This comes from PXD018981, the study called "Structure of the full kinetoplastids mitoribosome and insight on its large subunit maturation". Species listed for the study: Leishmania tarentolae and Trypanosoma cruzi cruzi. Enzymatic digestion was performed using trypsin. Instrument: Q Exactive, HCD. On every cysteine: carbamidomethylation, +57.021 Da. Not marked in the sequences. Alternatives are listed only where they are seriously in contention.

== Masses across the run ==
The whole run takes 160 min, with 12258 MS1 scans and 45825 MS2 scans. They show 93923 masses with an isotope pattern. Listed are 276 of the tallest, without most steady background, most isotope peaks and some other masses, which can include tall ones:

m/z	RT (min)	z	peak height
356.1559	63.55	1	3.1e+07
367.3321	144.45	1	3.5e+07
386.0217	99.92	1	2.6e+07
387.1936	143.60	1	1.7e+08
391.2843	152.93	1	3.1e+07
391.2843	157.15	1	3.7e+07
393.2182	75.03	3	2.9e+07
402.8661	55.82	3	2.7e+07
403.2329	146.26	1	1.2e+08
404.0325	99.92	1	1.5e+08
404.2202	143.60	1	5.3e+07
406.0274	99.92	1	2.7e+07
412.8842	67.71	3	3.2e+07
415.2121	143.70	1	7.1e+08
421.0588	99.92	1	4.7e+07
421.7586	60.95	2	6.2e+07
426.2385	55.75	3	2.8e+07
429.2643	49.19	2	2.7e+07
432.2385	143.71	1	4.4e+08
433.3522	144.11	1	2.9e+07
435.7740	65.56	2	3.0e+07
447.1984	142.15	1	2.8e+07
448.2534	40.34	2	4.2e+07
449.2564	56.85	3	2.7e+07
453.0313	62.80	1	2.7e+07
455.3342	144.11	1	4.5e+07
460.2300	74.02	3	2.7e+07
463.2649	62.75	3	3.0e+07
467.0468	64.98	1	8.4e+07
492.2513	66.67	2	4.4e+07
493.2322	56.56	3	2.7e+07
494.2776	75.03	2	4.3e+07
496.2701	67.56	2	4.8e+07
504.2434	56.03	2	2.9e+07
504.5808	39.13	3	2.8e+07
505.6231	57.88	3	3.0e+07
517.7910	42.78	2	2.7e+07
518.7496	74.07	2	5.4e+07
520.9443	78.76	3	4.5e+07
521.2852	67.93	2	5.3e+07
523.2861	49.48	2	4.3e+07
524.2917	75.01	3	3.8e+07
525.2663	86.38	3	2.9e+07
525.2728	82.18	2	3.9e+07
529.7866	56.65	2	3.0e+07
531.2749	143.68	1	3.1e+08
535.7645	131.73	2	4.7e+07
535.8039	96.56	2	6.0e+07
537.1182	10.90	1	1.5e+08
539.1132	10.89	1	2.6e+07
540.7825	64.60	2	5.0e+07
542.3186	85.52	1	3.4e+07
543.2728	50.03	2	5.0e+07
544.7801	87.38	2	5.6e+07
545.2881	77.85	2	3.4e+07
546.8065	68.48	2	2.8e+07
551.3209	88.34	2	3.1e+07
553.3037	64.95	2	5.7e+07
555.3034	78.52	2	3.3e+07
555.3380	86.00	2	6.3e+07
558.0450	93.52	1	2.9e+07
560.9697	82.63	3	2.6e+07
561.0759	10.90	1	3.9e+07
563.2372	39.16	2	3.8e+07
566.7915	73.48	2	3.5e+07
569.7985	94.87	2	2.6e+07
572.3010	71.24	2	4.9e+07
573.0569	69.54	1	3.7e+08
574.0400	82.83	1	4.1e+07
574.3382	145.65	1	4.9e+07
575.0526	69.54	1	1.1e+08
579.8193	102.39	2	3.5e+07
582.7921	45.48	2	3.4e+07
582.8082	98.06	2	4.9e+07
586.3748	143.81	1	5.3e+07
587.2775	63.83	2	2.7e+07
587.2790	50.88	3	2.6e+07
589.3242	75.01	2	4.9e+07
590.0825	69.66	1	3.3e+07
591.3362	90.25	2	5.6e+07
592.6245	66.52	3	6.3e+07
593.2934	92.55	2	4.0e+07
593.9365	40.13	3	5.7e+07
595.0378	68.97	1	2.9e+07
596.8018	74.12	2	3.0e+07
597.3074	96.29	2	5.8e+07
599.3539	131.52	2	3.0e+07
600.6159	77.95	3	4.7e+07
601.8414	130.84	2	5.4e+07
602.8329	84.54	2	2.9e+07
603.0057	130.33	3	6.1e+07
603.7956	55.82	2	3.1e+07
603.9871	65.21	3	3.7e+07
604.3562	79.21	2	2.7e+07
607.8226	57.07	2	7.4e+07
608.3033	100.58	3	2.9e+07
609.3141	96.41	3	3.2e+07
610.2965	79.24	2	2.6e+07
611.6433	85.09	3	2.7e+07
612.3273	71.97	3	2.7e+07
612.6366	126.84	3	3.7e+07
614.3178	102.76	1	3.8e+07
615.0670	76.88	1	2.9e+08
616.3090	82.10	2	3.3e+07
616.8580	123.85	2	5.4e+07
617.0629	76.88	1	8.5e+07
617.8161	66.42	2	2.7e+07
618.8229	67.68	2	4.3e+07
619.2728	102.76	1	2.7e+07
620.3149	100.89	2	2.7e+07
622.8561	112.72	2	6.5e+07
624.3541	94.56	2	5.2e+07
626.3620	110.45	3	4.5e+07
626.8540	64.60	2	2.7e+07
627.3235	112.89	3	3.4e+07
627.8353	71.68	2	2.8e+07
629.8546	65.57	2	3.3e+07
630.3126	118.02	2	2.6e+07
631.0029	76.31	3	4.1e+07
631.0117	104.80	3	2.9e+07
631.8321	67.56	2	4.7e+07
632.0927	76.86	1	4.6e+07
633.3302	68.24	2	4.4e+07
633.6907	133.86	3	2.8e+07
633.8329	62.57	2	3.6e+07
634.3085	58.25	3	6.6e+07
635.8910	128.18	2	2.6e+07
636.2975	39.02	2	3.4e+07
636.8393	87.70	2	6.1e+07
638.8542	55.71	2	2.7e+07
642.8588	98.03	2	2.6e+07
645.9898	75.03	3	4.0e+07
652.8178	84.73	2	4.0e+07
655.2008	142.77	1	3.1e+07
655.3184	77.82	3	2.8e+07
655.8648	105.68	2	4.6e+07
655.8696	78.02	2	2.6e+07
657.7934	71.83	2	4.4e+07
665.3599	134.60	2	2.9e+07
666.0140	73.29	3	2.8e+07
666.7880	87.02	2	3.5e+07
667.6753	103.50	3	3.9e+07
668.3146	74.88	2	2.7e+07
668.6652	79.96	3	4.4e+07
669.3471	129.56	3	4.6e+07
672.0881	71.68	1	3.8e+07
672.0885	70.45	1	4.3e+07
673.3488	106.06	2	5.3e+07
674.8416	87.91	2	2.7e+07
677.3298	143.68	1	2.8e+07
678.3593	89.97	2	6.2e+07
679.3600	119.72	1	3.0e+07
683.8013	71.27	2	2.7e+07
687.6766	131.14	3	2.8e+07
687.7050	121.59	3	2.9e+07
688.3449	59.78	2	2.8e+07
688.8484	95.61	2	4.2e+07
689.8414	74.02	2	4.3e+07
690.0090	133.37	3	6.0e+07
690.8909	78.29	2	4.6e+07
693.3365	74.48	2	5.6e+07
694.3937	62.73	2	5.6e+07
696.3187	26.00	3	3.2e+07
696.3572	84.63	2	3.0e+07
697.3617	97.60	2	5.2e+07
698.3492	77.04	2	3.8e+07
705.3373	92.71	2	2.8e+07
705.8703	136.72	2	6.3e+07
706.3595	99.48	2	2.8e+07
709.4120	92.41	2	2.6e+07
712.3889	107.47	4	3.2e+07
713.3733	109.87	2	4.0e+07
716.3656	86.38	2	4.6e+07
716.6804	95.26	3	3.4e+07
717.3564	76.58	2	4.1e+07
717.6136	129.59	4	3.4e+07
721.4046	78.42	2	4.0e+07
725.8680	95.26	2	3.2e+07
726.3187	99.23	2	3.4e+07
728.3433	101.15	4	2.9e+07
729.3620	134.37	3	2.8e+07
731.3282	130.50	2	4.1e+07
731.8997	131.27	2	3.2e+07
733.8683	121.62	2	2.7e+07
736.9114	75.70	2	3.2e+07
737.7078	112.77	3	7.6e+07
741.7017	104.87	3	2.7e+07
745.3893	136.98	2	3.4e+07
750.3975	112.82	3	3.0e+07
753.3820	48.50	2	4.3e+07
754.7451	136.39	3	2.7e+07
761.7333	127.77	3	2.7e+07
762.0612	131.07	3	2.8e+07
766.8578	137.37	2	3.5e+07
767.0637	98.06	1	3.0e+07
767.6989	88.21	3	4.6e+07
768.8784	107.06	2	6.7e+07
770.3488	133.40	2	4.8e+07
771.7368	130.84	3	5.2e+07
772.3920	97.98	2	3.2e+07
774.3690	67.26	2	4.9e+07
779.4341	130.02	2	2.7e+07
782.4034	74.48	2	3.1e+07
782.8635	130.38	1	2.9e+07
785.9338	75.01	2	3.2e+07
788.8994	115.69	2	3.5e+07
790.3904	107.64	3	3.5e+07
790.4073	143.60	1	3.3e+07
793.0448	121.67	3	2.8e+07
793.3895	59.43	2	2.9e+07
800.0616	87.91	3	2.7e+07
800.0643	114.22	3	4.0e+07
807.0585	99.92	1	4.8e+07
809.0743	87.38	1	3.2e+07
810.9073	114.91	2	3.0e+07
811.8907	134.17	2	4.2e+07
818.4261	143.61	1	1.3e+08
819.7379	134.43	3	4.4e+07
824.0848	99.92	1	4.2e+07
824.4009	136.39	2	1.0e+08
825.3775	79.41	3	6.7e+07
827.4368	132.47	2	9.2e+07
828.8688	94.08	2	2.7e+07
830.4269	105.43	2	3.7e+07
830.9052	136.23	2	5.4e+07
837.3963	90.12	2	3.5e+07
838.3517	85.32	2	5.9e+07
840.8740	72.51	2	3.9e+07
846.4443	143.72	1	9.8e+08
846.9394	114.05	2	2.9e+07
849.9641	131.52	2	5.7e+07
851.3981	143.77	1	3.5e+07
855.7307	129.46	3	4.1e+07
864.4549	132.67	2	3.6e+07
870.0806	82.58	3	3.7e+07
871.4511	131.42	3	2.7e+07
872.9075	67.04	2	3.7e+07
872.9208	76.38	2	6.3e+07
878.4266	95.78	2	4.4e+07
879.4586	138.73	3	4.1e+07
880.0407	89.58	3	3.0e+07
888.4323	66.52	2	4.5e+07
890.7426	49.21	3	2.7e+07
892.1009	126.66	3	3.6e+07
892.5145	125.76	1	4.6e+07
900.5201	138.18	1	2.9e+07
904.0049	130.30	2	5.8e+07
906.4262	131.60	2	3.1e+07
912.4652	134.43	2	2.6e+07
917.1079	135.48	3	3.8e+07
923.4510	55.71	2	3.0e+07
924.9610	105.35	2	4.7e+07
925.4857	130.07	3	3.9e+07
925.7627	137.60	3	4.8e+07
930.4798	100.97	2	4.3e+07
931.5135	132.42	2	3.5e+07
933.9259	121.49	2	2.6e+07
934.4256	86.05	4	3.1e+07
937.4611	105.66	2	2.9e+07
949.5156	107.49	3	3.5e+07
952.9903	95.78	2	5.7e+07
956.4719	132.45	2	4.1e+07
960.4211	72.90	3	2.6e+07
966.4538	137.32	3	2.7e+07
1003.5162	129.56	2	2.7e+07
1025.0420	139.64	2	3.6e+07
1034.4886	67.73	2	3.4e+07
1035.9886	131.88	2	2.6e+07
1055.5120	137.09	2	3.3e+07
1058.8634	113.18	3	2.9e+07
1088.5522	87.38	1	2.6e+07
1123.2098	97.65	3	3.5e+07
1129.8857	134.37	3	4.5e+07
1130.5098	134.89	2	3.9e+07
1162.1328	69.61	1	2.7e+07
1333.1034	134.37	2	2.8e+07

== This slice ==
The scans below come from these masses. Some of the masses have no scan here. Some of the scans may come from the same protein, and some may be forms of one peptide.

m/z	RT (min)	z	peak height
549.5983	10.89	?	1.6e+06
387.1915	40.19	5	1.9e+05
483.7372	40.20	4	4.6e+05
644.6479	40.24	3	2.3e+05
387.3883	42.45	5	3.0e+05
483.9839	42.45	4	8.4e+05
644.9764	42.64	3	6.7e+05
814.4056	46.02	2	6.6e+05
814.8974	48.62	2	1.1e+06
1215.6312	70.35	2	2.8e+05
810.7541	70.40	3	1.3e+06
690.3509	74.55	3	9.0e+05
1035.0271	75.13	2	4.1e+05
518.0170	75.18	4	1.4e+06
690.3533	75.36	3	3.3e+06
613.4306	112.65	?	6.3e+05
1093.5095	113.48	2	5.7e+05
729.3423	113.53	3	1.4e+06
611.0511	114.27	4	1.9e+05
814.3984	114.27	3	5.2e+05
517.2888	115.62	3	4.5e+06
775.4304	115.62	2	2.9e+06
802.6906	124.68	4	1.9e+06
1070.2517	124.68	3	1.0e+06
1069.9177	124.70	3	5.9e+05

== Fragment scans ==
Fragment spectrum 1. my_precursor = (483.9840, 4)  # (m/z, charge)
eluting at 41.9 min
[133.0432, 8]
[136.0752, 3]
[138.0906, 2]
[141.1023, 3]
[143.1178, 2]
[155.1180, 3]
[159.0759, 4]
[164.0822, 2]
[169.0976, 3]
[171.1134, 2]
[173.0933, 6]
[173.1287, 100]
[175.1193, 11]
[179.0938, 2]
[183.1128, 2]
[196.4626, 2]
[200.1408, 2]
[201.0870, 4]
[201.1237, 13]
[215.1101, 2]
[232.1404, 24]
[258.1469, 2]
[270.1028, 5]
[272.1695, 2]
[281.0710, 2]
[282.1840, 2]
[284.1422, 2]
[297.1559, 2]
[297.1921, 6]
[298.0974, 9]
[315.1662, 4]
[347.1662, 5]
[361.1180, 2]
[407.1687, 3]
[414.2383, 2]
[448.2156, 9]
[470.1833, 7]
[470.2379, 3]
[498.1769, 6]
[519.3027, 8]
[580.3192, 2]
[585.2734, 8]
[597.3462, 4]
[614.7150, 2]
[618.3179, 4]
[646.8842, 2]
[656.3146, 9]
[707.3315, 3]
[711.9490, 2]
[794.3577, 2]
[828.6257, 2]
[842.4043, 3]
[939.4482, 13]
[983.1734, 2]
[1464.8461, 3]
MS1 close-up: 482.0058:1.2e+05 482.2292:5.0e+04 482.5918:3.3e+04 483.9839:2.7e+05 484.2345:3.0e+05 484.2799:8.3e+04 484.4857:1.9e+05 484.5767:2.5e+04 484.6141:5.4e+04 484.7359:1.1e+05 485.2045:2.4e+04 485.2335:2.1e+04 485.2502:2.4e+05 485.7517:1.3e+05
Putative IDs:
1. TVAECHPAKPWAHTN(deam)GR (99%)
Fragment assignments:
133.04	imm(C(cam))
141.10	int. PA-CO
143.12	int. VA-CO
169.10	int. PA
171.11	int. VA
173.09	int. AE-CO
173.13	a2+
175.12	y1+
183.11	b2-H2O+
200.14	int. AK
201.09	int. AE
201.12	b2+
232.14	y2+
270.10	int. CH-CO
284.14	int. PW
297.19	int. PAK
298.10	int. CH
347.17	y3+
361.12	int. AEC
448.22	y4+
498.18	int. AECH
585.27	y5+
618.32	y11++
656.31	y6+
939.45	y8+

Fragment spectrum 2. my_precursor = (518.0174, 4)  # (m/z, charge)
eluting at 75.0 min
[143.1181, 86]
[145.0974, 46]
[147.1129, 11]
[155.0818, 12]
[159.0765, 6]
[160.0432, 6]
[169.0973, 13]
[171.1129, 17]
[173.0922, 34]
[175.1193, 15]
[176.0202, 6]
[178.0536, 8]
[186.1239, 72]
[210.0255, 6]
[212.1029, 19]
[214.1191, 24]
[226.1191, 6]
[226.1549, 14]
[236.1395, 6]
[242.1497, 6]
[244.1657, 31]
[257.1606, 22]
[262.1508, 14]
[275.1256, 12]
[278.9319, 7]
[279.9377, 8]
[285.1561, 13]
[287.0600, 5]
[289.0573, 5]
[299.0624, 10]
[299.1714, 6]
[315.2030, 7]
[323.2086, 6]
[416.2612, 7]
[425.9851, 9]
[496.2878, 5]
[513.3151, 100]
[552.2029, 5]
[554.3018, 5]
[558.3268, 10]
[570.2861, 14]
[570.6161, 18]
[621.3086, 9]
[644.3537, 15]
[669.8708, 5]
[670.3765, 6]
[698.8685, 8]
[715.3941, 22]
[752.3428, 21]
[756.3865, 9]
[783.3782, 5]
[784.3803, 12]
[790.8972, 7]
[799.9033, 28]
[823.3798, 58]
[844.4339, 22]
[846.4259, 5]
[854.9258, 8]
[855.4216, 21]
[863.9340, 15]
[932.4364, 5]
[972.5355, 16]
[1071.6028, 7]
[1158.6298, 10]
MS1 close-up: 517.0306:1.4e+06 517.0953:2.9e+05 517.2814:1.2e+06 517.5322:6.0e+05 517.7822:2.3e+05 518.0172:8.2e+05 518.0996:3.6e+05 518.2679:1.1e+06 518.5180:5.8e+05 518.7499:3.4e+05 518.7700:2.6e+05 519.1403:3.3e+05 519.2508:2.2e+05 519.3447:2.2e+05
Putative IDs:
1. ATGIQSDTHSVKEAMPQLR (99%)
Fragment assignments:
143.12	int. GI-CO
145.10	a2+
155.08	b2-H2O+
159.08	int. TG
171.11	int. GI
173.09	b2+
175.12	y1+
212.10	b3-H2O+
226.12	int. PQ
242.15	int. IQ
257.16	y4++
299.17	int. GIQ
315.20	int. SVK
416.26	y3+
496.29	y4-NH3+
513.32	y4+
644.35	y5+
698.87	y12++
715.39	y6+
756.39	y13++
790.90	y14-H2O++
799.90	y14++
844.43	y7+
854.93	y15-H2O++
855.42	y15-NH3++
863.93	y15++
972.54	y8+
1071.60	y9+
1158.63	y10+

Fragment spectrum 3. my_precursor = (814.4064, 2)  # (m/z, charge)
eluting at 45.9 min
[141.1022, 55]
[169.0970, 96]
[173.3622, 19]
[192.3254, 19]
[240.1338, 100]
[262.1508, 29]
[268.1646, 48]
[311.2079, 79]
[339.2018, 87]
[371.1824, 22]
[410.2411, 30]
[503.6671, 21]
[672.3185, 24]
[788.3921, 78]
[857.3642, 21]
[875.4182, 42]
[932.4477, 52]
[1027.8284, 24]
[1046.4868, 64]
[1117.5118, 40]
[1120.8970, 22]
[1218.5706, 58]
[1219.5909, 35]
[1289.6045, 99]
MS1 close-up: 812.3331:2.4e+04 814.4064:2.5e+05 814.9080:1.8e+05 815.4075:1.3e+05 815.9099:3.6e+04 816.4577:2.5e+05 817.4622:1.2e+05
Putative IDs:
1. APAVATANGSPGATAESR (99%)
Fragment assignments:
141.10	a2+
169.10	b2+
240.13	b3+
262.15	y2+
268.16	int. PAV
311.21	a4+
339.20	b4+
410.24	b5+
788.39	y8+
875.42	y9+
932.45	y10+
1046.49	y11+
1117.51	y12+
1218.57	y13+
1219.59	b15-H2O+
1289.60	y14+

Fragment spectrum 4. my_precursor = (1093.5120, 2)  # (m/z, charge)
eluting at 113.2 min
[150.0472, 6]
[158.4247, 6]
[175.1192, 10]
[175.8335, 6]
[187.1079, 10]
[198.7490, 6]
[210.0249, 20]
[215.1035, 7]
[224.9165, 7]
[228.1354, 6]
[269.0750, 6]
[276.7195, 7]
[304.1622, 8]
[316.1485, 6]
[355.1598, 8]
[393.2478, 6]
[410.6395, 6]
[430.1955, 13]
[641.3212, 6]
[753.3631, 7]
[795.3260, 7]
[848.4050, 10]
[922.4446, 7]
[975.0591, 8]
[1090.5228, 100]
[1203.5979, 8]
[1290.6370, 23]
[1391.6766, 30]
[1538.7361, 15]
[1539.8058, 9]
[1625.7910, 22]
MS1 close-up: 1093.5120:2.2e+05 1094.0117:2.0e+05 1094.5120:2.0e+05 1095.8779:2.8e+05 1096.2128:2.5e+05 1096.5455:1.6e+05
Putative IDs:
1. DVTGGMSFTSLPATKEMEER (99%)
Fragment assignments:
175.12	y1+
187.11	a2+
215.10	b2+
304.16	y2+
316.15	b3+
355.16	b4-H2O+
430.20	b5+
795.33	b8+
922.44	y7+
1090.52	y9+
1203.60	y10+
1290.64	y11+
1391.68	y12+
1538.74	y13+
1625.79	y14+

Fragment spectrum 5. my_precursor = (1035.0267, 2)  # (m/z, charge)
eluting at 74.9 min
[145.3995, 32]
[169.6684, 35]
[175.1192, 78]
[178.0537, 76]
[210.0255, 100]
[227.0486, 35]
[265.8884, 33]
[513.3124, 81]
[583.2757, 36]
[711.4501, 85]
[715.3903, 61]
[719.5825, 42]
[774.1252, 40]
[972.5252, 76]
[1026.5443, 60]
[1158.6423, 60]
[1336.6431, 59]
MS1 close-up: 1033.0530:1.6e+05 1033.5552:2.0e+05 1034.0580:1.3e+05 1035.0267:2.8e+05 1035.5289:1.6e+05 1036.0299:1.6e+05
Same neutral mass as scan 2, at another charge and at about the same time. Shared peaks include that scan's y1+, y4+, y6+, y8+ and y10+.
Putative IDs:
1. ATGIQSDTHSVKEAMPQLR (90%)
Fragment assignments:
175.12	y1+
513.31	y4+
715.39	y6+
972.53	y8+
1158.64	y10+
1336.64	b13-H2O+

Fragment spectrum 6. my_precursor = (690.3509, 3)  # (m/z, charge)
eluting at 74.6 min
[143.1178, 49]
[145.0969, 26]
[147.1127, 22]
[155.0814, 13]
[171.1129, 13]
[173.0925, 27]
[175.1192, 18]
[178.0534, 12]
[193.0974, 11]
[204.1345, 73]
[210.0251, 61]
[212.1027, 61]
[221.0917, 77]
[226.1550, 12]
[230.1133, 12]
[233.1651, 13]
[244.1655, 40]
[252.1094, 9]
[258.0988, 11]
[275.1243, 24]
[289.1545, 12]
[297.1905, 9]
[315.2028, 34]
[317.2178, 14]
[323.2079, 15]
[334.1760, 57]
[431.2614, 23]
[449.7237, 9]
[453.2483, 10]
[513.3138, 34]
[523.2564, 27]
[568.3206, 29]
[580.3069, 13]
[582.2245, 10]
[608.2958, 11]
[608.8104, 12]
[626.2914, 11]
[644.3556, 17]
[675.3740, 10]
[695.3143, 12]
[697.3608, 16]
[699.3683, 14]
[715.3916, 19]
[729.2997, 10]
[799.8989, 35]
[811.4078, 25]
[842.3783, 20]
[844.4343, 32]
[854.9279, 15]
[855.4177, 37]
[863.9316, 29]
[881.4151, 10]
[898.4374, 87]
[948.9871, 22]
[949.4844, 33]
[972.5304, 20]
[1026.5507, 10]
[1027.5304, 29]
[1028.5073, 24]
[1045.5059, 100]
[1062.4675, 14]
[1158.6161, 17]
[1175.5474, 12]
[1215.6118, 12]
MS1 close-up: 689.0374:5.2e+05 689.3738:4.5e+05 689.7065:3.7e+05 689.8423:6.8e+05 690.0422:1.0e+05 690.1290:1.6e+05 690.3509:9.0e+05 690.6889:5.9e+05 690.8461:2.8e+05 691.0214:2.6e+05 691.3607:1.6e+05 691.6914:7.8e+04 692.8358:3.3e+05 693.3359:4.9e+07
The same neutral mass as scan 5, in a different charge state and at about the same time. Shared peaks include scan 5's y1+, y4+, y6+ and y8+.
Putative IDs:
1. ATGIQSDTHSVKEAMPQLR (99%)
Fragment assignments:
145.10	a2+
155.08	b2-H2O+
173.09	b2+
175.12	y1+
212.10	b3-H2O+
230.11	b3+
297.19	int. SVK-H2O
315.20	int. SVK
453.25	b5-H2O+
513.31	y4+
644.36	y5+
715.39	y6+
799.90	y14++
844.43	y7+
854.93	y15-H2O++
855.42	y15-NH3++
863.93	y15++
948.99	y17++
949.48	y17++ iso1
972.53	y8+
Probably co-isolated: YGIFSNEHNIGK, charge 2, m/z 689.84; its peaks: y1+ 147.11, y2+ 204.13, b2+ 221.09, y3+ 317.22, b3+ 334.18, y4+ 431.26, y5+ 568.32, y6+ 697.36, y7+ 811.41, y8+ 898.44, y9+ 1045.51, b9+ 1062.47, b10+ 1175.55, y11+ 1215.61

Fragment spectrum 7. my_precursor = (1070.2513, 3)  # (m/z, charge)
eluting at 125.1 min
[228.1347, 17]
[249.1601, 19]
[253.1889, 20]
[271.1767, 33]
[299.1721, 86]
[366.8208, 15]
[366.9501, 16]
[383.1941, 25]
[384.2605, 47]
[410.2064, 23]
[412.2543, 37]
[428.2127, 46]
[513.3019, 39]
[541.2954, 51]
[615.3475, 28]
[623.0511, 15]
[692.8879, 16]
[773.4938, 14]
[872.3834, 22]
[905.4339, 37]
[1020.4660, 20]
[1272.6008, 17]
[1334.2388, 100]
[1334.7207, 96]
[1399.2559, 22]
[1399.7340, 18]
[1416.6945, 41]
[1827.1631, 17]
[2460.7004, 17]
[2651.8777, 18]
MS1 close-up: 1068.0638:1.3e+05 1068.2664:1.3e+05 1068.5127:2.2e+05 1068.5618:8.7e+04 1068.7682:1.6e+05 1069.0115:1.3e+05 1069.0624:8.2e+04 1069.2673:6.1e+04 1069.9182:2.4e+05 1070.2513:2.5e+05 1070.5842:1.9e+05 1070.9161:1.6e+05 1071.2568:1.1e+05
Putative IDs:
1. LAGGLEPVVSFAVGRPLKPVTVDSAATSPSER via the M+1 peak (60%)
2. something unlisted (40%)
Fragment assignments:
228.13	int. GGL
271.18	a4+
299.17	b4+
384.26	a5+
412.25	b5+
513.30	a6+
541.30	b6+
905.43	y9+
1020.47	y10+
1334.24	y26++
1416.69	y14+

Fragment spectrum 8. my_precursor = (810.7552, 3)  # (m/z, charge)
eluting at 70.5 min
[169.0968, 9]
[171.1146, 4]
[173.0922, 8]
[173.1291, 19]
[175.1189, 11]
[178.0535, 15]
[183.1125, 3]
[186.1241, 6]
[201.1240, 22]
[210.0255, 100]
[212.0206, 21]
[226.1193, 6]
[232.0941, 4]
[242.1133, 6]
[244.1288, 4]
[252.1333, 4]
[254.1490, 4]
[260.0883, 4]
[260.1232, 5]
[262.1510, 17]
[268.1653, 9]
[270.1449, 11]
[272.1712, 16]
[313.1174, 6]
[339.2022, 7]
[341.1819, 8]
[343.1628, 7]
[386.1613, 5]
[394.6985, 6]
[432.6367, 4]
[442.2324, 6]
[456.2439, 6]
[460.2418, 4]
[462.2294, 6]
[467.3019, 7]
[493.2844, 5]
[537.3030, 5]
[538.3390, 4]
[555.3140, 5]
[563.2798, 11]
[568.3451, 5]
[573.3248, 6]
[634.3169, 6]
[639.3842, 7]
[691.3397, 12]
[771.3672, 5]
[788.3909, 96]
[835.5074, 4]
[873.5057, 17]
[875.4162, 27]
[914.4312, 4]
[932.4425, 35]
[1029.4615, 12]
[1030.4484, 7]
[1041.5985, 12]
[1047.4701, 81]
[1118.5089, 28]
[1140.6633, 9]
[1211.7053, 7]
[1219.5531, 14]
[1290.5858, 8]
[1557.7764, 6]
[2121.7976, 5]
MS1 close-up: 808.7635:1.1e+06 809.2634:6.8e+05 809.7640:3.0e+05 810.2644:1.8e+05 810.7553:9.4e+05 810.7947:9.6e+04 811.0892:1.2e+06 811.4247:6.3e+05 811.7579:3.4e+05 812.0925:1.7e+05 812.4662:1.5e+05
Compared with scan 3, this peptide measures about 802.45 Da heavier. Shared peaks include scan 3's y2+, y8+, y9+ and y10+.
Putative IDs:
1. VTSATLTKAPAVATAN(deam)GSPGATAESR (99%)
Fragment assignments:
169.10	int. AP
171.11	int. AV
173.09	int. AT
173.13	a2+
175.12	y1+
183.11	b2-H2O+
201.12	b2+
226.12	int. PGA
242.11	int. GSP
244.13	int. ATA
260.09	int. N(deam)GS
260.12	int. TSA
262.15	y2+
268.17	int. PAV
270.14	b3-H2O+
339.20	int. APAV
341.18	b4-H2O+
394.70	y8++
442.23	b5-H2O+
460.24	b5+
462.23	y4+
555.31	b6-H2O+
563.28	y5+
573.32	b6+
634.32	y6+
691.34	y7+
771.37	y8-NH3+
788.39	y8+
873.51	b9+
875.42	y9+
914.43	y10-H2O+
932.44	y10+
1029.46	y11-H2O+
1030.45	y11-NH3+
1041.60	b11+
1047.47	y11+
1118.51	y12+
1140.66	b12+
1211.71	b13+
1219.55	y13+
1290.59	y14+

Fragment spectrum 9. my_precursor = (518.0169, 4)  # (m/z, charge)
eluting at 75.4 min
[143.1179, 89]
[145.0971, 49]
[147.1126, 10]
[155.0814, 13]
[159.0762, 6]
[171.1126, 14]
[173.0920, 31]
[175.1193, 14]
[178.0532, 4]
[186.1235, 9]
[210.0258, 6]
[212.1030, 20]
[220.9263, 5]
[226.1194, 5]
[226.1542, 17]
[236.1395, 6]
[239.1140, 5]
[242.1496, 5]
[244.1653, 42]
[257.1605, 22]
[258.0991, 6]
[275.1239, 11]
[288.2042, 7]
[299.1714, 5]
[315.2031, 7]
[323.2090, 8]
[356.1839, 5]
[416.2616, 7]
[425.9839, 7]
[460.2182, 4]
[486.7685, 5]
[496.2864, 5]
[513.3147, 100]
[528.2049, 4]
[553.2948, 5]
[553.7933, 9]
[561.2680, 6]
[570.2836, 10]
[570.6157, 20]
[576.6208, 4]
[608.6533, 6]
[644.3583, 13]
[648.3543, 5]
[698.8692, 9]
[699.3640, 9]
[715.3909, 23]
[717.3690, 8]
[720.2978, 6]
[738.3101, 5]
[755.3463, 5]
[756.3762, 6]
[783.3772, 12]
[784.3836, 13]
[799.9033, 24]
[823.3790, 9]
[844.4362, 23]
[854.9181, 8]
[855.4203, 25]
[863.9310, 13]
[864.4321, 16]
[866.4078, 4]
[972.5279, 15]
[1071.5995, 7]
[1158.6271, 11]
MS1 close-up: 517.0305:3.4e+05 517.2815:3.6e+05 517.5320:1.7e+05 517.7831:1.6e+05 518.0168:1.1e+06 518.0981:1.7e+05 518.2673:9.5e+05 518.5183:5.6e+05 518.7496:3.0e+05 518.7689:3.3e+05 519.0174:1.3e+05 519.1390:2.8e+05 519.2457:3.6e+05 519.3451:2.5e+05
Same neutral mass as scan 5, in a different charge state. Recurring here: scan 5's y1+, y4+, y6+, y8+ and y10+.
Putative IDs:
1. ATGIQSDTHSVKEAMPQLR (99%)
Fragment assignments:
143.12	int. GI-CO
145.10	a2+
155.08	b2-H2O+
159.08	int. TG
171.11	int. GI
173.09	b2+
175.12	y1+
212.10	b3-H2O+
226.12	int. PQ
239.11	int. TH
242.15	int. IQ
257.16	y4++
288.20	y2+
299.17	int. GIQ
315.20	int. SVK
416.26	y3+
486.77	y8++
496.29	y4-NH3+
513.31	y4+
644.36	y5+
648.35	y11++
698.87	y12++
715.39	y6+
799.90	y14++
844.44	y7+
854.92	y15-H2O++
855.42	y15-NH3++
863.93	y15++
864.43	y15++ iso1
972.53	y8+
1071.60	y9+
1158.63	y10+

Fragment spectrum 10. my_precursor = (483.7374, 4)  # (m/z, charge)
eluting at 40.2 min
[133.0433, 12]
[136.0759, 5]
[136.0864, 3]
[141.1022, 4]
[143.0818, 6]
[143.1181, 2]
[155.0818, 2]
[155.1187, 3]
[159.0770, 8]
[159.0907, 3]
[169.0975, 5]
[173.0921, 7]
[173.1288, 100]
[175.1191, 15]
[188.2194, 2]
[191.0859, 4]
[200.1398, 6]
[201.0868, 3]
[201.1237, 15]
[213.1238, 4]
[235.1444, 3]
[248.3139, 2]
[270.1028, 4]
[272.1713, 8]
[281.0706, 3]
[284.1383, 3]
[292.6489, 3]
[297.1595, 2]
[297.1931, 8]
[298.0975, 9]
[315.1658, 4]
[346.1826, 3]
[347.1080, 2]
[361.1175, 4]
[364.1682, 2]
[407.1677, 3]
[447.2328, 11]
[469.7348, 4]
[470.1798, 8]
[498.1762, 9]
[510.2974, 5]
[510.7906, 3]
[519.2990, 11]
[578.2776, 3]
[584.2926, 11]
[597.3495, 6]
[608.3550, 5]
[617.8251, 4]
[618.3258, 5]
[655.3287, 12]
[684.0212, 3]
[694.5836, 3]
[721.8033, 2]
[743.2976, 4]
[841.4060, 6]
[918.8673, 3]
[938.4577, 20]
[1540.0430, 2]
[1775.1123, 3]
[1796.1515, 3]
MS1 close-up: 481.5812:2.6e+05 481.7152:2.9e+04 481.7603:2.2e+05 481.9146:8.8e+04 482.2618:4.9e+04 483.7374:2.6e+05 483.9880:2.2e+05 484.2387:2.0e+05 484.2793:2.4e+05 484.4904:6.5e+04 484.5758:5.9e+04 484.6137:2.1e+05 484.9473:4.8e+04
Compared with scan 1, this peptide measures about 0.99 Da lighter. The peaks in common include scan 1's b2+ and y1+. Shifted by that mass: scan 1's y3+ to 346.18, y4+ to 447.23, y5+ to 584.29, y6+ to 655.33, y8+ to 938.46.
Putative IDs:
1. TVAECHPAKPWAHTNGR (99%)
Fragment assignments:
133.04	imm(C(cam))
141.10	int. PA-CO
159.09	imm(W)
169.10	int. PA
173.09	int. AE-CO
173.13	a2+
175.12	y1+
200.14	int. AK
201.09	int. AE
201.12	b2+
270.10	int. CH-CO
284.14	y5-NH3++
292.65	y5++
297.19	int. PAK
298.10	int. CH
346.18	y3+
361.12	int. AEC
447.23	y4+
469.73	y8++
498.18	int. AECH
584.29	y5+
617.83	y11++
618.33	y11++ iso1
655.33	y6+
841.41	y7+
938.46	y8+

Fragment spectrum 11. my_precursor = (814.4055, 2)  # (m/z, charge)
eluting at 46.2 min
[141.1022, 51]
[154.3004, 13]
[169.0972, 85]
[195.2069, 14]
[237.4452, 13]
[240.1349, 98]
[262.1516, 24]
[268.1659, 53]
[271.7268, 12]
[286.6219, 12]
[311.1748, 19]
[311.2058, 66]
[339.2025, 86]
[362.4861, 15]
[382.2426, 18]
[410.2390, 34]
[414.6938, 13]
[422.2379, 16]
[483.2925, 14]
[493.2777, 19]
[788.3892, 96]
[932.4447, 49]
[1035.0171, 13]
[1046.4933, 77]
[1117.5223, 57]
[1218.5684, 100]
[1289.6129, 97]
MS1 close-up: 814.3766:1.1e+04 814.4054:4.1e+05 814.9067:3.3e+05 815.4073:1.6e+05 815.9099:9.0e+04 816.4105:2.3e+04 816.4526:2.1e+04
The same precursor as scan 3 and at about the same time. The peaks in common include that scan's b5+, y2+, y8+, y10+, y11+, y12+, y13+ and y14+.
Putative IDs:
1. APAVATANGSPGATAESR (99%)
Fragment assignments:
141.10	a2+
169.10	b2+
240.13	b3+
262.15	y2+
268.17	int. PAV
311.21	a4+
339.20	b4+
382.24	a5+
410.24	b5+
493.28	b6-H2O+
788.39	y8+
932.44	y10+
1046.49	y11+
1117.52	y12+
1218.57	y13+
1289.61	y14+

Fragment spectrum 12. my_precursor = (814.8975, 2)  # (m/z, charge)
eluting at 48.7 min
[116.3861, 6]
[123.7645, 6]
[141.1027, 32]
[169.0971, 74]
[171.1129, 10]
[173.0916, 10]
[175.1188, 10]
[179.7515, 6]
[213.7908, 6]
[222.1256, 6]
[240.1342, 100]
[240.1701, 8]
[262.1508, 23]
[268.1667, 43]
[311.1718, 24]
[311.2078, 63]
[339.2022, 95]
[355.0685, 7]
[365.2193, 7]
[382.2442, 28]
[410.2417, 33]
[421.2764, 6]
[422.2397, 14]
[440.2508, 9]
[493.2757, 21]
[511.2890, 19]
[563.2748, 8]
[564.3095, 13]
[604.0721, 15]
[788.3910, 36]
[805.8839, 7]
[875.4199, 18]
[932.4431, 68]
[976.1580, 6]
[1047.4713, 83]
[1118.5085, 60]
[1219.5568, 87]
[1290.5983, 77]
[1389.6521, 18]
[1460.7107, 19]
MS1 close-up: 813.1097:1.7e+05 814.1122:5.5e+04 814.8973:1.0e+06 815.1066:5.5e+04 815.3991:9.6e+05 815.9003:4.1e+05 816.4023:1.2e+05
Against scan 3, the neutral mass is about 0.98 Da heavier. The peaks in common include scan 3's b2+, b3+, b4+, b5+, y2+, y8+, y9+ and y10+. Moved by the same mass: scan 3's y11+ to 1047.47, y12+ to 1118.51, y13+ to 1219.56, y14+ to 1290.60.
Putative IDs:
1. APAVATAN(deam)GSPGATAESR (99%)
Fragment assignments:
141.10	a2+
169.10	b2+
171.11	int. AV
173.09	int. AT
175.12	y1+
222.13	b3-H2O+
240.13	b3+
262.15	y2+
268.17	int. PAV
311.21	a4+
339.20	b4+
382.24	a5+
410.24	b5+
440.25	int. PAVAT
493.28	b6-H2O+
511.29	b6+
563.27	y5+
564.31	b7-H2O+
788.39	y8+
805.88	parent-H2O++
875.42	y9+
932.44	y10+
1047.47	y11+
1118.51	y12+
1219.56	y13+
1290.60	y14+
1389.65	y15+
1460.71	y16+

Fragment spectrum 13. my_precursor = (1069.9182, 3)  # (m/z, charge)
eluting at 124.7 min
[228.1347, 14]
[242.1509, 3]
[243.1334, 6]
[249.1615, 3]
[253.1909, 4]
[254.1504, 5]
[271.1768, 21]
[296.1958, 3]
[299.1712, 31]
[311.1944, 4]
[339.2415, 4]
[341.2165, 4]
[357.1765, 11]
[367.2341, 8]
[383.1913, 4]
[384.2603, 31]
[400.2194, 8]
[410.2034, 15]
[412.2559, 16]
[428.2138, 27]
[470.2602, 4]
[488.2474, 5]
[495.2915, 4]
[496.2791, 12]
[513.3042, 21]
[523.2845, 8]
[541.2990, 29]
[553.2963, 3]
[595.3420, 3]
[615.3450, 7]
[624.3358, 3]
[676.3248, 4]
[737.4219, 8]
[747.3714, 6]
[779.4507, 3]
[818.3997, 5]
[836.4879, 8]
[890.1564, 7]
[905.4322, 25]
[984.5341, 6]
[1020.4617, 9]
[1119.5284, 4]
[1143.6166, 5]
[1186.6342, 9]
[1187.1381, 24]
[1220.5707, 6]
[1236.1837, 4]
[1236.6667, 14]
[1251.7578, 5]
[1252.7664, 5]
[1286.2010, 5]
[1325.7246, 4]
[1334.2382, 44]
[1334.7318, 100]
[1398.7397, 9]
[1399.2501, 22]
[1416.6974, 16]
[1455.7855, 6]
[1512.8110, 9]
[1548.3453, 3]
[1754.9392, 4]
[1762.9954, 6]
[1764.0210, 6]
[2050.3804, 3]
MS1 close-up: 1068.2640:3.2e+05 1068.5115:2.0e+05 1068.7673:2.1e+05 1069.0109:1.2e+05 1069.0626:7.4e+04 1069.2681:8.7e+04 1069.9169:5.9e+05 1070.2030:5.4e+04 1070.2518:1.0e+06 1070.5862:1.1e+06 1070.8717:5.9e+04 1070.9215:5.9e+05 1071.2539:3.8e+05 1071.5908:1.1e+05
Putative IDs:
1. LAGGLEPVVSFAVGRPLKPVTVDSAATSPSER (99%)
Fragment assignments:
228.13	int. GGL
242.15	b3+
271.18	a4+
296.20	int. PVV
299.17	b4+
339.24	int. PLK
357.18	int. GGLE
384.26	a5+
412.26	b5+
488.25	y4+
513.30	a6+
523.28	b6-H2O+
541.30	b6+
676.32	y6+
737.42	b8+
747.37	y7+
818.40	y8+
836.49	b9+
905.43	y9+
984.53	y19++
1020.46	y10+
1119.53	y11+
1186.63	y23++
1187.14	y23++ iso1
1220.57	y12+
1236.18	y24++
1325.72	y26-NH3++
1334.24	y26++
1334.73	y26++ iso1
1398.74	y27++
1399.25	y27++ iso1
1416.70	y14+
1754.94	y17+

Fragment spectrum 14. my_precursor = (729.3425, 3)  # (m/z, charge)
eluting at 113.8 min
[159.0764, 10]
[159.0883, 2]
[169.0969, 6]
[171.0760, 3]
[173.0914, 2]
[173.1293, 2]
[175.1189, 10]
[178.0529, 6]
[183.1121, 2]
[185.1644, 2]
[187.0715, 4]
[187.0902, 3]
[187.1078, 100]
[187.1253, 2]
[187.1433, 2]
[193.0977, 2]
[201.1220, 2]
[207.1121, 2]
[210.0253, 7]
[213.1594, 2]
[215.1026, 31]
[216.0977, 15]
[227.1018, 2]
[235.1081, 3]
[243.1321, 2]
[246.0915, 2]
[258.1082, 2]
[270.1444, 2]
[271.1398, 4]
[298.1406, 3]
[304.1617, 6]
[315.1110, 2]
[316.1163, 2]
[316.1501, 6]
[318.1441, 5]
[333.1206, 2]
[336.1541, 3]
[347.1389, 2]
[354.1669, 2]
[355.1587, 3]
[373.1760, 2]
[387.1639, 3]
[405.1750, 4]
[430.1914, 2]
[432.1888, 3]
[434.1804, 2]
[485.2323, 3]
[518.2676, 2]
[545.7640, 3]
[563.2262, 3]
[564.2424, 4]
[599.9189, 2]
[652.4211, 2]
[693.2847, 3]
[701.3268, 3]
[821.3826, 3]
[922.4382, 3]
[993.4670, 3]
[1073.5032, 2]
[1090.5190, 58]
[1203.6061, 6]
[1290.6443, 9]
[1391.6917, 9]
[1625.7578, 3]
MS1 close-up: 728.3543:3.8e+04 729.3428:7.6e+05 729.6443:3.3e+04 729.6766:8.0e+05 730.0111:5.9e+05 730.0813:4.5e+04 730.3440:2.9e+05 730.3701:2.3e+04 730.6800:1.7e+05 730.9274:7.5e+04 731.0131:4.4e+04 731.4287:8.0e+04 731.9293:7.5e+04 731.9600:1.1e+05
The same neutral mass as scan 4, in a different charge state. Shared peaks include that scan's b5+, y1+, y2+, y7+, y9+, y10+, y11+ and y12+.
Putative IDs:
1. DVTGGMSFTSLPATKEMEER (99%)
Fragment assignments:
159.08	int. TG
169.10	int. PA
173.09	int. AT
173.13	int. VT-CO
175.12	y1+
183.11	int. VT-H2O
187.11	a2+
201.12	int. VT
207.11	int. SF-CO
215.10	b2+
216.10	int. TGG
235.11	int. SF
246.09	int. GGM
270.14	int. PAT
298.14	b3-H2O+
304.16	y2+
316.15	b3+
318.14	int. SFT-H2O
333.12	int. GGMS
336.15	int. SFT
347.14	int. TGGM
355.16	b4-H2O+
373.18	b4+
430.19	b5+
545.76	y9++
564.24	y4+
693.28	y5+
821.38	y6+
922.44	y7+
993.47	y8+
1073.50	y9-NH3+
1090.52	y9+
1203.61	y10+
1290.64	y11+
1391.69	y12+

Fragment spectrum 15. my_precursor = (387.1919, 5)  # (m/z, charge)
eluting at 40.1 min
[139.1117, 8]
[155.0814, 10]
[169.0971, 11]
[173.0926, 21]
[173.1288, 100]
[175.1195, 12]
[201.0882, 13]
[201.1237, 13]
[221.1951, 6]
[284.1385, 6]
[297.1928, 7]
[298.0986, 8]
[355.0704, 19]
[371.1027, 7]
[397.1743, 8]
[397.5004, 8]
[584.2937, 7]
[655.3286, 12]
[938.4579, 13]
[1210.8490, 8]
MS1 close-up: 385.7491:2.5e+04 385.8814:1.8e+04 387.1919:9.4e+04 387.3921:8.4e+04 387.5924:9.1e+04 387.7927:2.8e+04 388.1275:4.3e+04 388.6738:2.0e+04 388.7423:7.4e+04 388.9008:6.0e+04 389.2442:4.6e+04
Same neutral mass as scan 10, in a different charge state and at about the same time. Recurring here: scan 10's b2+, y1+, y5+, y6+ and y8+.
Putative IDs:
1. TVAECHPAKPWAHTNGR (90%)
Fragment assignments:
169.10	int. PA
173.09	int. AE-CO
173.13	a2+
175.12	y1+
201.09	int. AE
201.12	b2+
284.14	y5-NH3++
297.19	int. PAK
298.10	int. CH
584.29	y5+
655.33	y6+
938.46	y8+

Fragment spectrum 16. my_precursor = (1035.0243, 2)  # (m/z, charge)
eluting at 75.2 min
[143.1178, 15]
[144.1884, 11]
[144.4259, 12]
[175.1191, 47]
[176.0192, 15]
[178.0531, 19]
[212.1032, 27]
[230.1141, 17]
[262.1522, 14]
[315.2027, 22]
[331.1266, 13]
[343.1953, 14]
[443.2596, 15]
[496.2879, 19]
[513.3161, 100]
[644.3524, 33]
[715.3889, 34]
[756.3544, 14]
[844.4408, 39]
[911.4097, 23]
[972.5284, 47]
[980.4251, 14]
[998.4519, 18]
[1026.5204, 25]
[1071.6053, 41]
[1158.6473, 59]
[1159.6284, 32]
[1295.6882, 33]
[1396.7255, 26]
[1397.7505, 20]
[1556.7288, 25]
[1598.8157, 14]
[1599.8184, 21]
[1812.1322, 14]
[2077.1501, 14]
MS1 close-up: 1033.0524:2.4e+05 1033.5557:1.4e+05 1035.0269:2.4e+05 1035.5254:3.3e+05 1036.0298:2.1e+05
Same neutral mass as scan 6, at another charge. Shared peaks include that scan's b3+, y1+, y4+, y5+, y6+, y7+ and y8+.
Putative IDs:
1. ATGIQSDTHSVKEAMPQLR (99%)
Fragment assignments:
175.12	y1+
212.10	b3-H2O+
230.11	b3+
315.20	a4+
331.13	int. QSD
343.20	b4+
496.29	y4-NH3+
513.32	y4+
644.35	y5+
715.39	y6+
756.35	b8-H2O+
844.44	y7+
911.41	b9+
972.53	y8+
980.43	b10-H2O+
998.45	b10+
1026.52	parent-NH3++
1071.61	y9+
1158.65	y10+
1295.69	y11+
1396.73	y12+
1556.73	b15+
1598.82	y14+
1599.82	y14+ iso1

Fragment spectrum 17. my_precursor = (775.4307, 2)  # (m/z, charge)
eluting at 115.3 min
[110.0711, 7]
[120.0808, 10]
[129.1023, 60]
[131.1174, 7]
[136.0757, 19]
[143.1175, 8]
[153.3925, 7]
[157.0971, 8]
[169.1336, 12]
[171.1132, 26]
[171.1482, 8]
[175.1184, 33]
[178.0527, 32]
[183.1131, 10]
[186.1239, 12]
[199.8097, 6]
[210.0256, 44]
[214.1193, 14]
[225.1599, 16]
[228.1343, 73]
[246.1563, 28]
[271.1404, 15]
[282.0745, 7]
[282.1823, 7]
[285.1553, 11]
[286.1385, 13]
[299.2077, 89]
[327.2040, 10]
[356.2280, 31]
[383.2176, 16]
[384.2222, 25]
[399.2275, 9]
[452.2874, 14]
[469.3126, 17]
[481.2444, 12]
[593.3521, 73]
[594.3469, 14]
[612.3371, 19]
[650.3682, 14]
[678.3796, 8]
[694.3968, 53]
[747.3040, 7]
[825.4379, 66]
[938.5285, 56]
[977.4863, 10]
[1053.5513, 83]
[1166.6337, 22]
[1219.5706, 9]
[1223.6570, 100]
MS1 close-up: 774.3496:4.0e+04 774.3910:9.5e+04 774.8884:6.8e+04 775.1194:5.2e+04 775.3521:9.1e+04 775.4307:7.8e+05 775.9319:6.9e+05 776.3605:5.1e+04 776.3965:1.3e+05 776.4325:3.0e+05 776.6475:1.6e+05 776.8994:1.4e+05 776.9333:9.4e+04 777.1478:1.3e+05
Putative IDs:
1. LGGVGLDLMTPLHAR (99%)
Fragment assignments:
110.07	imm(H)
129.10	int. GV-CO
143.12	a2+
157.10	int. GV
171.11	b2+
175.12	y1+
214.12	int. GGV
228.13	b3+
246.16	y2+
271.14	int. GGVG
286.14	int. GLD
299.21	a4+
327.20	b4+
356.23	a5+
383.22	y3+
384.22	b5+
593.35	y5+
612.34	b7+
694.40	y6+
825.44	y7+
938.53	y8+
1053.55	y9+
1166.63	y10+
1223.66	y11+

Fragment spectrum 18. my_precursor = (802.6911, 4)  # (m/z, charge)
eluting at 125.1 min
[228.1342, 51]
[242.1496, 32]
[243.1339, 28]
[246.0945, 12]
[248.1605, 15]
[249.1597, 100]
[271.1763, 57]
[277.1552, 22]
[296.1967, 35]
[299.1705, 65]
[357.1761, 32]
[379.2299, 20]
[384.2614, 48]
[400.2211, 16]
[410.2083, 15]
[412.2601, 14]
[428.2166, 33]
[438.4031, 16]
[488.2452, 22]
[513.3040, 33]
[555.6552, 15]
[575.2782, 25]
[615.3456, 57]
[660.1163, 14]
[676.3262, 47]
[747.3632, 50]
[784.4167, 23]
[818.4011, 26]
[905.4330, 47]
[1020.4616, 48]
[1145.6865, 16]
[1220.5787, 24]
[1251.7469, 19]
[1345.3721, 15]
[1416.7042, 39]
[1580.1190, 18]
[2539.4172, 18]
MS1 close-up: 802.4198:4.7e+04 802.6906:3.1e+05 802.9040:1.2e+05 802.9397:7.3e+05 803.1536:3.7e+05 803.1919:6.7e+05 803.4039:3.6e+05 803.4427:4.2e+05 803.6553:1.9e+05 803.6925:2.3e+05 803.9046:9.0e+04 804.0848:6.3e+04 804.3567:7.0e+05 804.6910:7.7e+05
The same neutral mass as scan 13, at another charge and at about the same time. Shared peaks include scan 13's y4+, y6+, y7+, y8+, y9+, y10+, y12+ and y14+.
Putative IDs:
1. LAGGLEPVVSFAVGRPLKPVTVDSAATSPSER (90%)
Fragment assignments:
228.13	int. GGL
242.15	b3+
271.18	a4+
296.20	int. PVV
299.17	b4+
357.18	int. GGLE
384.26	a5+
412.26	b5+
488.25	y4+
575.28	y5+
676.33	y6+
747.36	y7+
818.40	y8+
905.43	y9+
1020.46	y10+
1220.58	y12+
1416.70	y14+

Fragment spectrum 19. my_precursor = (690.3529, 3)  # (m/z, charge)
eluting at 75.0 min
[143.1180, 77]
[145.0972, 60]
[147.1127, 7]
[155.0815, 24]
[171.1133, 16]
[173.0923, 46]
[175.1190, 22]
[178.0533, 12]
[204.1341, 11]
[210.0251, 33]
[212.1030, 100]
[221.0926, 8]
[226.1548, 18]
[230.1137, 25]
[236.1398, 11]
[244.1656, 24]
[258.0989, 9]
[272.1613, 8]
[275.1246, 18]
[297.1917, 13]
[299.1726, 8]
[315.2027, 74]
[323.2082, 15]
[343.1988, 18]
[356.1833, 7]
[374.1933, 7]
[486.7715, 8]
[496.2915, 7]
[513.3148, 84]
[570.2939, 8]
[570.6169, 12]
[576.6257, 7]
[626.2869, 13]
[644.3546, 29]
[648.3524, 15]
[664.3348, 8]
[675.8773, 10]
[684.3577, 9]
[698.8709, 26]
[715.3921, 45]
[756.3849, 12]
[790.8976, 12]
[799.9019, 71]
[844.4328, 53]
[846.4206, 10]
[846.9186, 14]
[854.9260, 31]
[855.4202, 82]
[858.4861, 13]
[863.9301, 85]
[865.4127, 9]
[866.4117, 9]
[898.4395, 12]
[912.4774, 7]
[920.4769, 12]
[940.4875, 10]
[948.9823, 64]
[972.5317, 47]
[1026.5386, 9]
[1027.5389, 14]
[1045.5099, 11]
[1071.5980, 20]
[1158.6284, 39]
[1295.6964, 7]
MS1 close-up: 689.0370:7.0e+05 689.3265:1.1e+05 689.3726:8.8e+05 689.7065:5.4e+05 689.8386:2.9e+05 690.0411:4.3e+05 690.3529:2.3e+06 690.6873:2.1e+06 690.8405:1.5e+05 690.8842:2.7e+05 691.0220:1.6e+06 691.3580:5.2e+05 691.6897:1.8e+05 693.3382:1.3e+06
Same neutral mass as scan 9, at another charge and at about the same time. Recurring here: scan 9's y8+, y8++, y9+, y10+, y11++, y12++, y14++ and y15++.
Putative IDs:
1. ATGIQSDTHSVKEAMPQLR (99%)
Fragment assignments:
143.12	int. GI-CO
145.10	a2+
155.08	b2-H2O+
171.11	int. GI
173.09	b2+
175.12	y1+
212.10	b3-H2O+
230.11	b3+
272.16	int. TGI
299.17	int. GIQ
315.20	a4+
343.20	b4+
486.77	y8++
496.29	y4-NH3+
513.31	y4+
644.35	y5+
648.35	y11++
698.87	y12++
715.39	y6+
756.38	y13++
790.90	y14-H2O++
799.90	y14++
844.43	y7+
854.93	y15-H2O++
855.42	y15-NH3++
863.93	y15++
920.48	y16++
948.98	y17++
972.53	y8+
1071.60	y9+
1158.63	y10+
1295.70	y11+

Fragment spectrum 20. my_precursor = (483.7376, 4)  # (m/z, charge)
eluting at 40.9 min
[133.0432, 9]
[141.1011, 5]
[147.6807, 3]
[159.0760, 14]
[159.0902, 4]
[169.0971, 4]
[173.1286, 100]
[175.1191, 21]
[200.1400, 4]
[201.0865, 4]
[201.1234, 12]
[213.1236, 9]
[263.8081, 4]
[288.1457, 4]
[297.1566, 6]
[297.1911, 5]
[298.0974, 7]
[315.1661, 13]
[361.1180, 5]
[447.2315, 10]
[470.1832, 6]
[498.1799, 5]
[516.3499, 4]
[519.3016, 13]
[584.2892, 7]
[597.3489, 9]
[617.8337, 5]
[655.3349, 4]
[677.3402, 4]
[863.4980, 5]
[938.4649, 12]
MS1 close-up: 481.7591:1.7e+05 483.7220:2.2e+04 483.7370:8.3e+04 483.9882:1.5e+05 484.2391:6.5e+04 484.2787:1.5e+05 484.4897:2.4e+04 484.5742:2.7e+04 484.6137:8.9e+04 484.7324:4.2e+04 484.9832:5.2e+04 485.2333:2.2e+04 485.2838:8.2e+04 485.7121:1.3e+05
Same precursor as scan 10. Shared peaks include scan 10's b2+, y1+, y4+, y5+, y6+, y8+ and y11++.
Putative IDs:
1. TVAECHPAKPWAHTNGR (90%)
Fragment assignments:
133.04	imm(C(cam))
141.10	int. PA-CO
159.09	imm(W)
169.10	int. PA
173.13	a2+
175.12	y1+
200.14	int. AK
201.09	int. AE
201.12	b2+
297.19	int. PAK
298.10	int. CH
361.12	int. AEC
447.23	y4+
498.18	int. AECH
584.29	y5+
617.83	y11++
655.33	y6+
677.34	y12-H2O++
938.46	y8+

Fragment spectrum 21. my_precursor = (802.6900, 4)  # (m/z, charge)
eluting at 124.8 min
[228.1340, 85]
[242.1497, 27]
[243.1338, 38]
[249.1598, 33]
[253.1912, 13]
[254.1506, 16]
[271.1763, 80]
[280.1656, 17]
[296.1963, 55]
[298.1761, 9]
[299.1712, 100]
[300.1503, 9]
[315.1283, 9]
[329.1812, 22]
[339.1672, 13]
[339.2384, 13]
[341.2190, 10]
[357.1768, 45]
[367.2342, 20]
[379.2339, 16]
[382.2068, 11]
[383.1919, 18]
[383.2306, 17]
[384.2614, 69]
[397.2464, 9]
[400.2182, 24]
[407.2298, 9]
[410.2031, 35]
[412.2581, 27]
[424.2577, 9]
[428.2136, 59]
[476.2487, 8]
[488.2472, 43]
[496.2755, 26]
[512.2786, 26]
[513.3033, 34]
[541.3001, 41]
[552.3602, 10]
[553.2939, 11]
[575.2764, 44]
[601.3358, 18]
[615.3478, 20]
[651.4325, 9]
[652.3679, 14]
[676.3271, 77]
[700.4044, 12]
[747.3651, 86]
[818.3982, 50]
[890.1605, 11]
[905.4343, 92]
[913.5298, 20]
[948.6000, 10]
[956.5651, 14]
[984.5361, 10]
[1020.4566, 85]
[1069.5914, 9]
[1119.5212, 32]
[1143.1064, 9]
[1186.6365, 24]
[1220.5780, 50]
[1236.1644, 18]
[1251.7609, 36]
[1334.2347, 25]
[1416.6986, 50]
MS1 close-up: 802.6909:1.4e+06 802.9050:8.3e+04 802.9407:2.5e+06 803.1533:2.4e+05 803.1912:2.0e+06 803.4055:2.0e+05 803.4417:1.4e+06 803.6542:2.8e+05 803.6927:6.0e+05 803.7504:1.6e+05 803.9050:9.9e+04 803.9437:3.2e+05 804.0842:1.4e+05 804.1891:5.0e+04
The same neutral mass as scan 13, in a different charge state and at about the same time. The peaks in common include scan 13's y10+, y11+, y12+, y14+, y19++, y23++, y24++ and y26++.
Putative IDs:
1. LAGGLEPVVSFAVGRPLKPVTVDSAATSPSER (99%)
Fragment assignments:
228.13	int. GGL
242.15	b3+
243.13	int. LE
271.18	a4+
280.17	int. PVT-H2O
296.20	int. PVV
298.18	int. PVT
299.17	b4+
339.24	int. PLK
357.18	int. GGLE
383.23	int. PVVS
384.26	a5+
397.25	int. PVTV
412.26	b5+
488.25	y4+
513.30	a6+
541.30	b6+
553.29	y16+++
575.28	y5+
601.34	int. PVVSFA
676.33	y6+
747.37	y7+
818.40	y8+
905.43	y9+
984.54	y19++
1020.46	y10+
1069.59	y21++
1119.52	y11+
1143.11	y22++
1186.64	y23++
1220.58	y12+
1236.16	y24++
1334.23	y26++
1416.70	y14+

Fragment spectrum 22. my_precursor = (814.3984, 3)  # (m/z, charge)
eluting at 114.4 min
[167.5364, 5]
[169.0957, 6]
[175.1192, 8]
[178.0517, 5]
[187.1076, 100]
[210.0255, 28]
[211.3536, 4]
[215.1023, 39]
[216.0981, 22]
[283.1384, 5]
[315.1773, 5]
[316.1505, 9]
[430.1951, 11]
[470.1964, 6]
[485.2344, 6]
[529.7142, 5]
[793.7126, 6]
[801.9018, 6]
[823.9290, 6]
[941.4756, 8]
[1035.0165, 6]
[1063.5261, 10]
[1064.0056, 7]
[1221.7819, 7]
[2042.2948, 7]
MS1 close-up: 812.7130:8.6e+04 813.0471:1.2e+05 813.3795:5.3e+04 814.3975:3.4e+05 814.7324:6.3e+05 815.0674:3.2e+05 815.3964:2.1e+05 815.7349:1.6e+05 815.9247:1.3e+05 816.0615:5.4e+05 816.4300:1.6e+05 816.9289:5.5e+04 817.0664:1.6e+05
Against scan 4, the neutral mass is about 255.16 Da heavier. Recurring here: that scan's b2+, b3+, b5+ and y1+.
Putative IDs:
1. DVTGGMSFTSLPATKEMEERVR (90%)
Fragment assignments:
169.10	int. PA
175.12	y1+
187.11	a2+
215.10	b2+
216.10	int. TGG
316.15	b3+
430.20	b5+
823.93	y14++
1035.02	y18++
1063.53	y19++

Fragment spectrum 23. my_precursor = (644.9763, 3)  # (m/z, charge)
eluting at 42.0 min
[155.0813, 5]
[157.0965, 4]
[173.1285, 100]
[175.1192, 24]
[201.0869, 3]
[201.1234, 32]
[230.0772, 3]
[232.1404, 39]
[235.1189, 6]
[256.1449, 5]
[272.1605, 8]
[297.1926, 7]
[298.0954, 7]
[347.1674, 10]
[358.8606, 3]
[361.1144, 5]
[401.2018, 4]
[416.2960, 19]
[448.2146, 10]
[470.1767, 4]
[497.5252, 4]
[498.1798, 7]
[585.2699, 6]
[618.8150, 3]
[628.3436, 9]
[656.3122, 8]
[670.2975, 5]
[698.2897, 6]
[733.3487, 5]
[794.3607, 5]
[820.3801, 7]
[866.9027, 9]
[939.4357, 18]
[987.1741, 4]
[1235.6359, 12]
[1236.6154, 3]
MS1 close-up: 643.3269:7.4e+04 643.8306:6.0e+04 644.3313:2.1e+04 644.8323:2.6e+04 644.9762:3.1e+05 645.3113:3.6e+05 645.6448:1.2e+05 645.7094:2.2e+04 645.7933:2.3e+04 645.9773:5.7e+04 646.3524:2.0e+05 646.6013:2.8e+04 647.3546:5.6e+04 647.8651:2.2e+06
Same neutral mass as scan 1, at another charge and at about the same time. The peaks in common include that scan's b2+, y1+, y2+, y3+, y4+, y5+, y6+ and y8+.
Putative IDs:
1. TVAECHPAKPWAHTN(deam)GR (99%)
Fragment assignments:
173.13	a2+
175.12	y1+
201.09	int. AE
201.12	b2+
232.14	y2+
235.12	int. HP
272.16	b3+
297.19	int. PAK
298.10	int. CH
347.17	y3+
401.20	b4+
448.21	y4+
498.18	int. AECH
585.27	y5+
656.31	y6+
670.30	a6+
698.29	b6+
866.90	y15++
939.44	y8+
1235.64	y11+

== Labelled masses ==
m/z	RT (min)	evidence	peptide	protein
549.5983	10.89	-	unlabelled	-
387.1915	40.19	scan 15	TVAECHPAKPWAHTNGR	Uncharacterized protein (A0A640KU04)
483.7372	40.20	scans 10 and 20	TVAECHPAKPWAHTNGR	Uncharacterized protein (A0A640KU04)
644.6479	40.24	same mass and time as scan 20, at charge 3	TVAECHPAKPWAHTNGR	Uncharacterized protein (A0A640KU04)
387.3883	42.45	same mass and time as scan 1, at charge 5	TVAECHPAKPWAHTN(deam)GR	Uncharacterized protein (A0A640KU04)
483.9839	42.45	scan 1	TVAECHPAKPWAHTN(deam)GR	Uncharacterized protein (A0A640KU04)
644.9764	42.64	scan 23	TVAECHPAKPWAHTN(deam)GR	Uncharacterized protein (A0A640KU04)
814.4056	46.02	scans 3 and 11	APAVATANGSPGATAESR	Uncharacterized protein (A0A640KU04)
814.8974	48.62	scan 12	APAVATAN(deam)GSPGATAESR	Uncharacterized protein (A0A640KU04)
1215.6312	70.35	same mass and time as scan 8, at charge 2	VTSATLTKAPAVATAN(deam)GSPGATAESR	Uncharacterized protein (A0A640KU04)
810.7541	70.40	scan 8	VTSATLTKAPAVATAN(deam)GSPGATAESR	Uncharacterized protein (A0A640KU04)
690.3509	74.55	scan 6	ATGIQSDTHSVKEAMPQLR	Uncharacterized protein (A0A640KU04)
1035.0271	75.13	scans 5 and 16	ATGIQSDTHSVKEAMPQLR	Uncharacterized protein (A0A640KU04)
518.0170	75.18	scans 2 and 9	ATGIQSDTHSVKEAMPQLR	Uncharacterized protein (A0A640KU04)
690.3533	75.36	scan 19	ATGIQSDTHSVKEAMPQLR	Uncharacterized protein (A0A640KU04)
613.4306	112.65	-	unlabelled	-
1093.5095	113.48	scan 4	DVTGGMSFTSLPATKEMEER	Uncharacterized protein (A0A640KU04)
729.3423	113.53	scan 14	DVTGGMSFTSLPATKEMEER	Uncharacterized protein (A0A640KU04)
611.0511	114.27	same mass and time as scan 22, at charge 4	DVTGGMSFTSLPATKEMEERVR	Uncharacterized protein (A0A640KU04)
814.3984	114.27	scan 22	DVTGGMSFTSLPATKEMEERVR	Uncharacterized protein (A0A640KU04)
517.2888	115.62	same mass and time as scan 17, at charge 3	LGGVGLDLMTPLHAR	Uncharacterized protein (A0A640KU04)
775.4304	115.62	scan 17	LGGVGLDLMTPLHAR	Uncharacterized protein (A0A640KU04)
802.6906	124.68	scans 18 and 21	LAGGLEPVVSFAVGRPLKPVTVDSAATSPSER	Uncharacterized protein (A0A640KU04)
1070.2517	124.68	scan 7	LAGGLEPVVSFAVGRPLKPVTVDSAATSPSER via the M+1 peak (uncertain)	Uncharacterized protein (A0A640KU04), if the peptide is right
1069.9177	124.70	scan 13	LAGGLEPVVSFAVGRPLKPVTVDSAATSPSER	Uncharacterized protein (A0A640KU04)

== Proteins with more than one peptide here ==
- Scans 1, 2, 3, 4, 5, 6, 8, 9, 10, 11, 12, 13, 14, 15, 16, 17, 18, 19, 20, 21, 22 and 23: 8 peptides of Uncharacterized protein (LtaPh_3510900, A0A640KU04). These scans cover residues 246-267, 393-424, 439-483 and 495-526 of its 805 residues. Scan 7 may belong here too.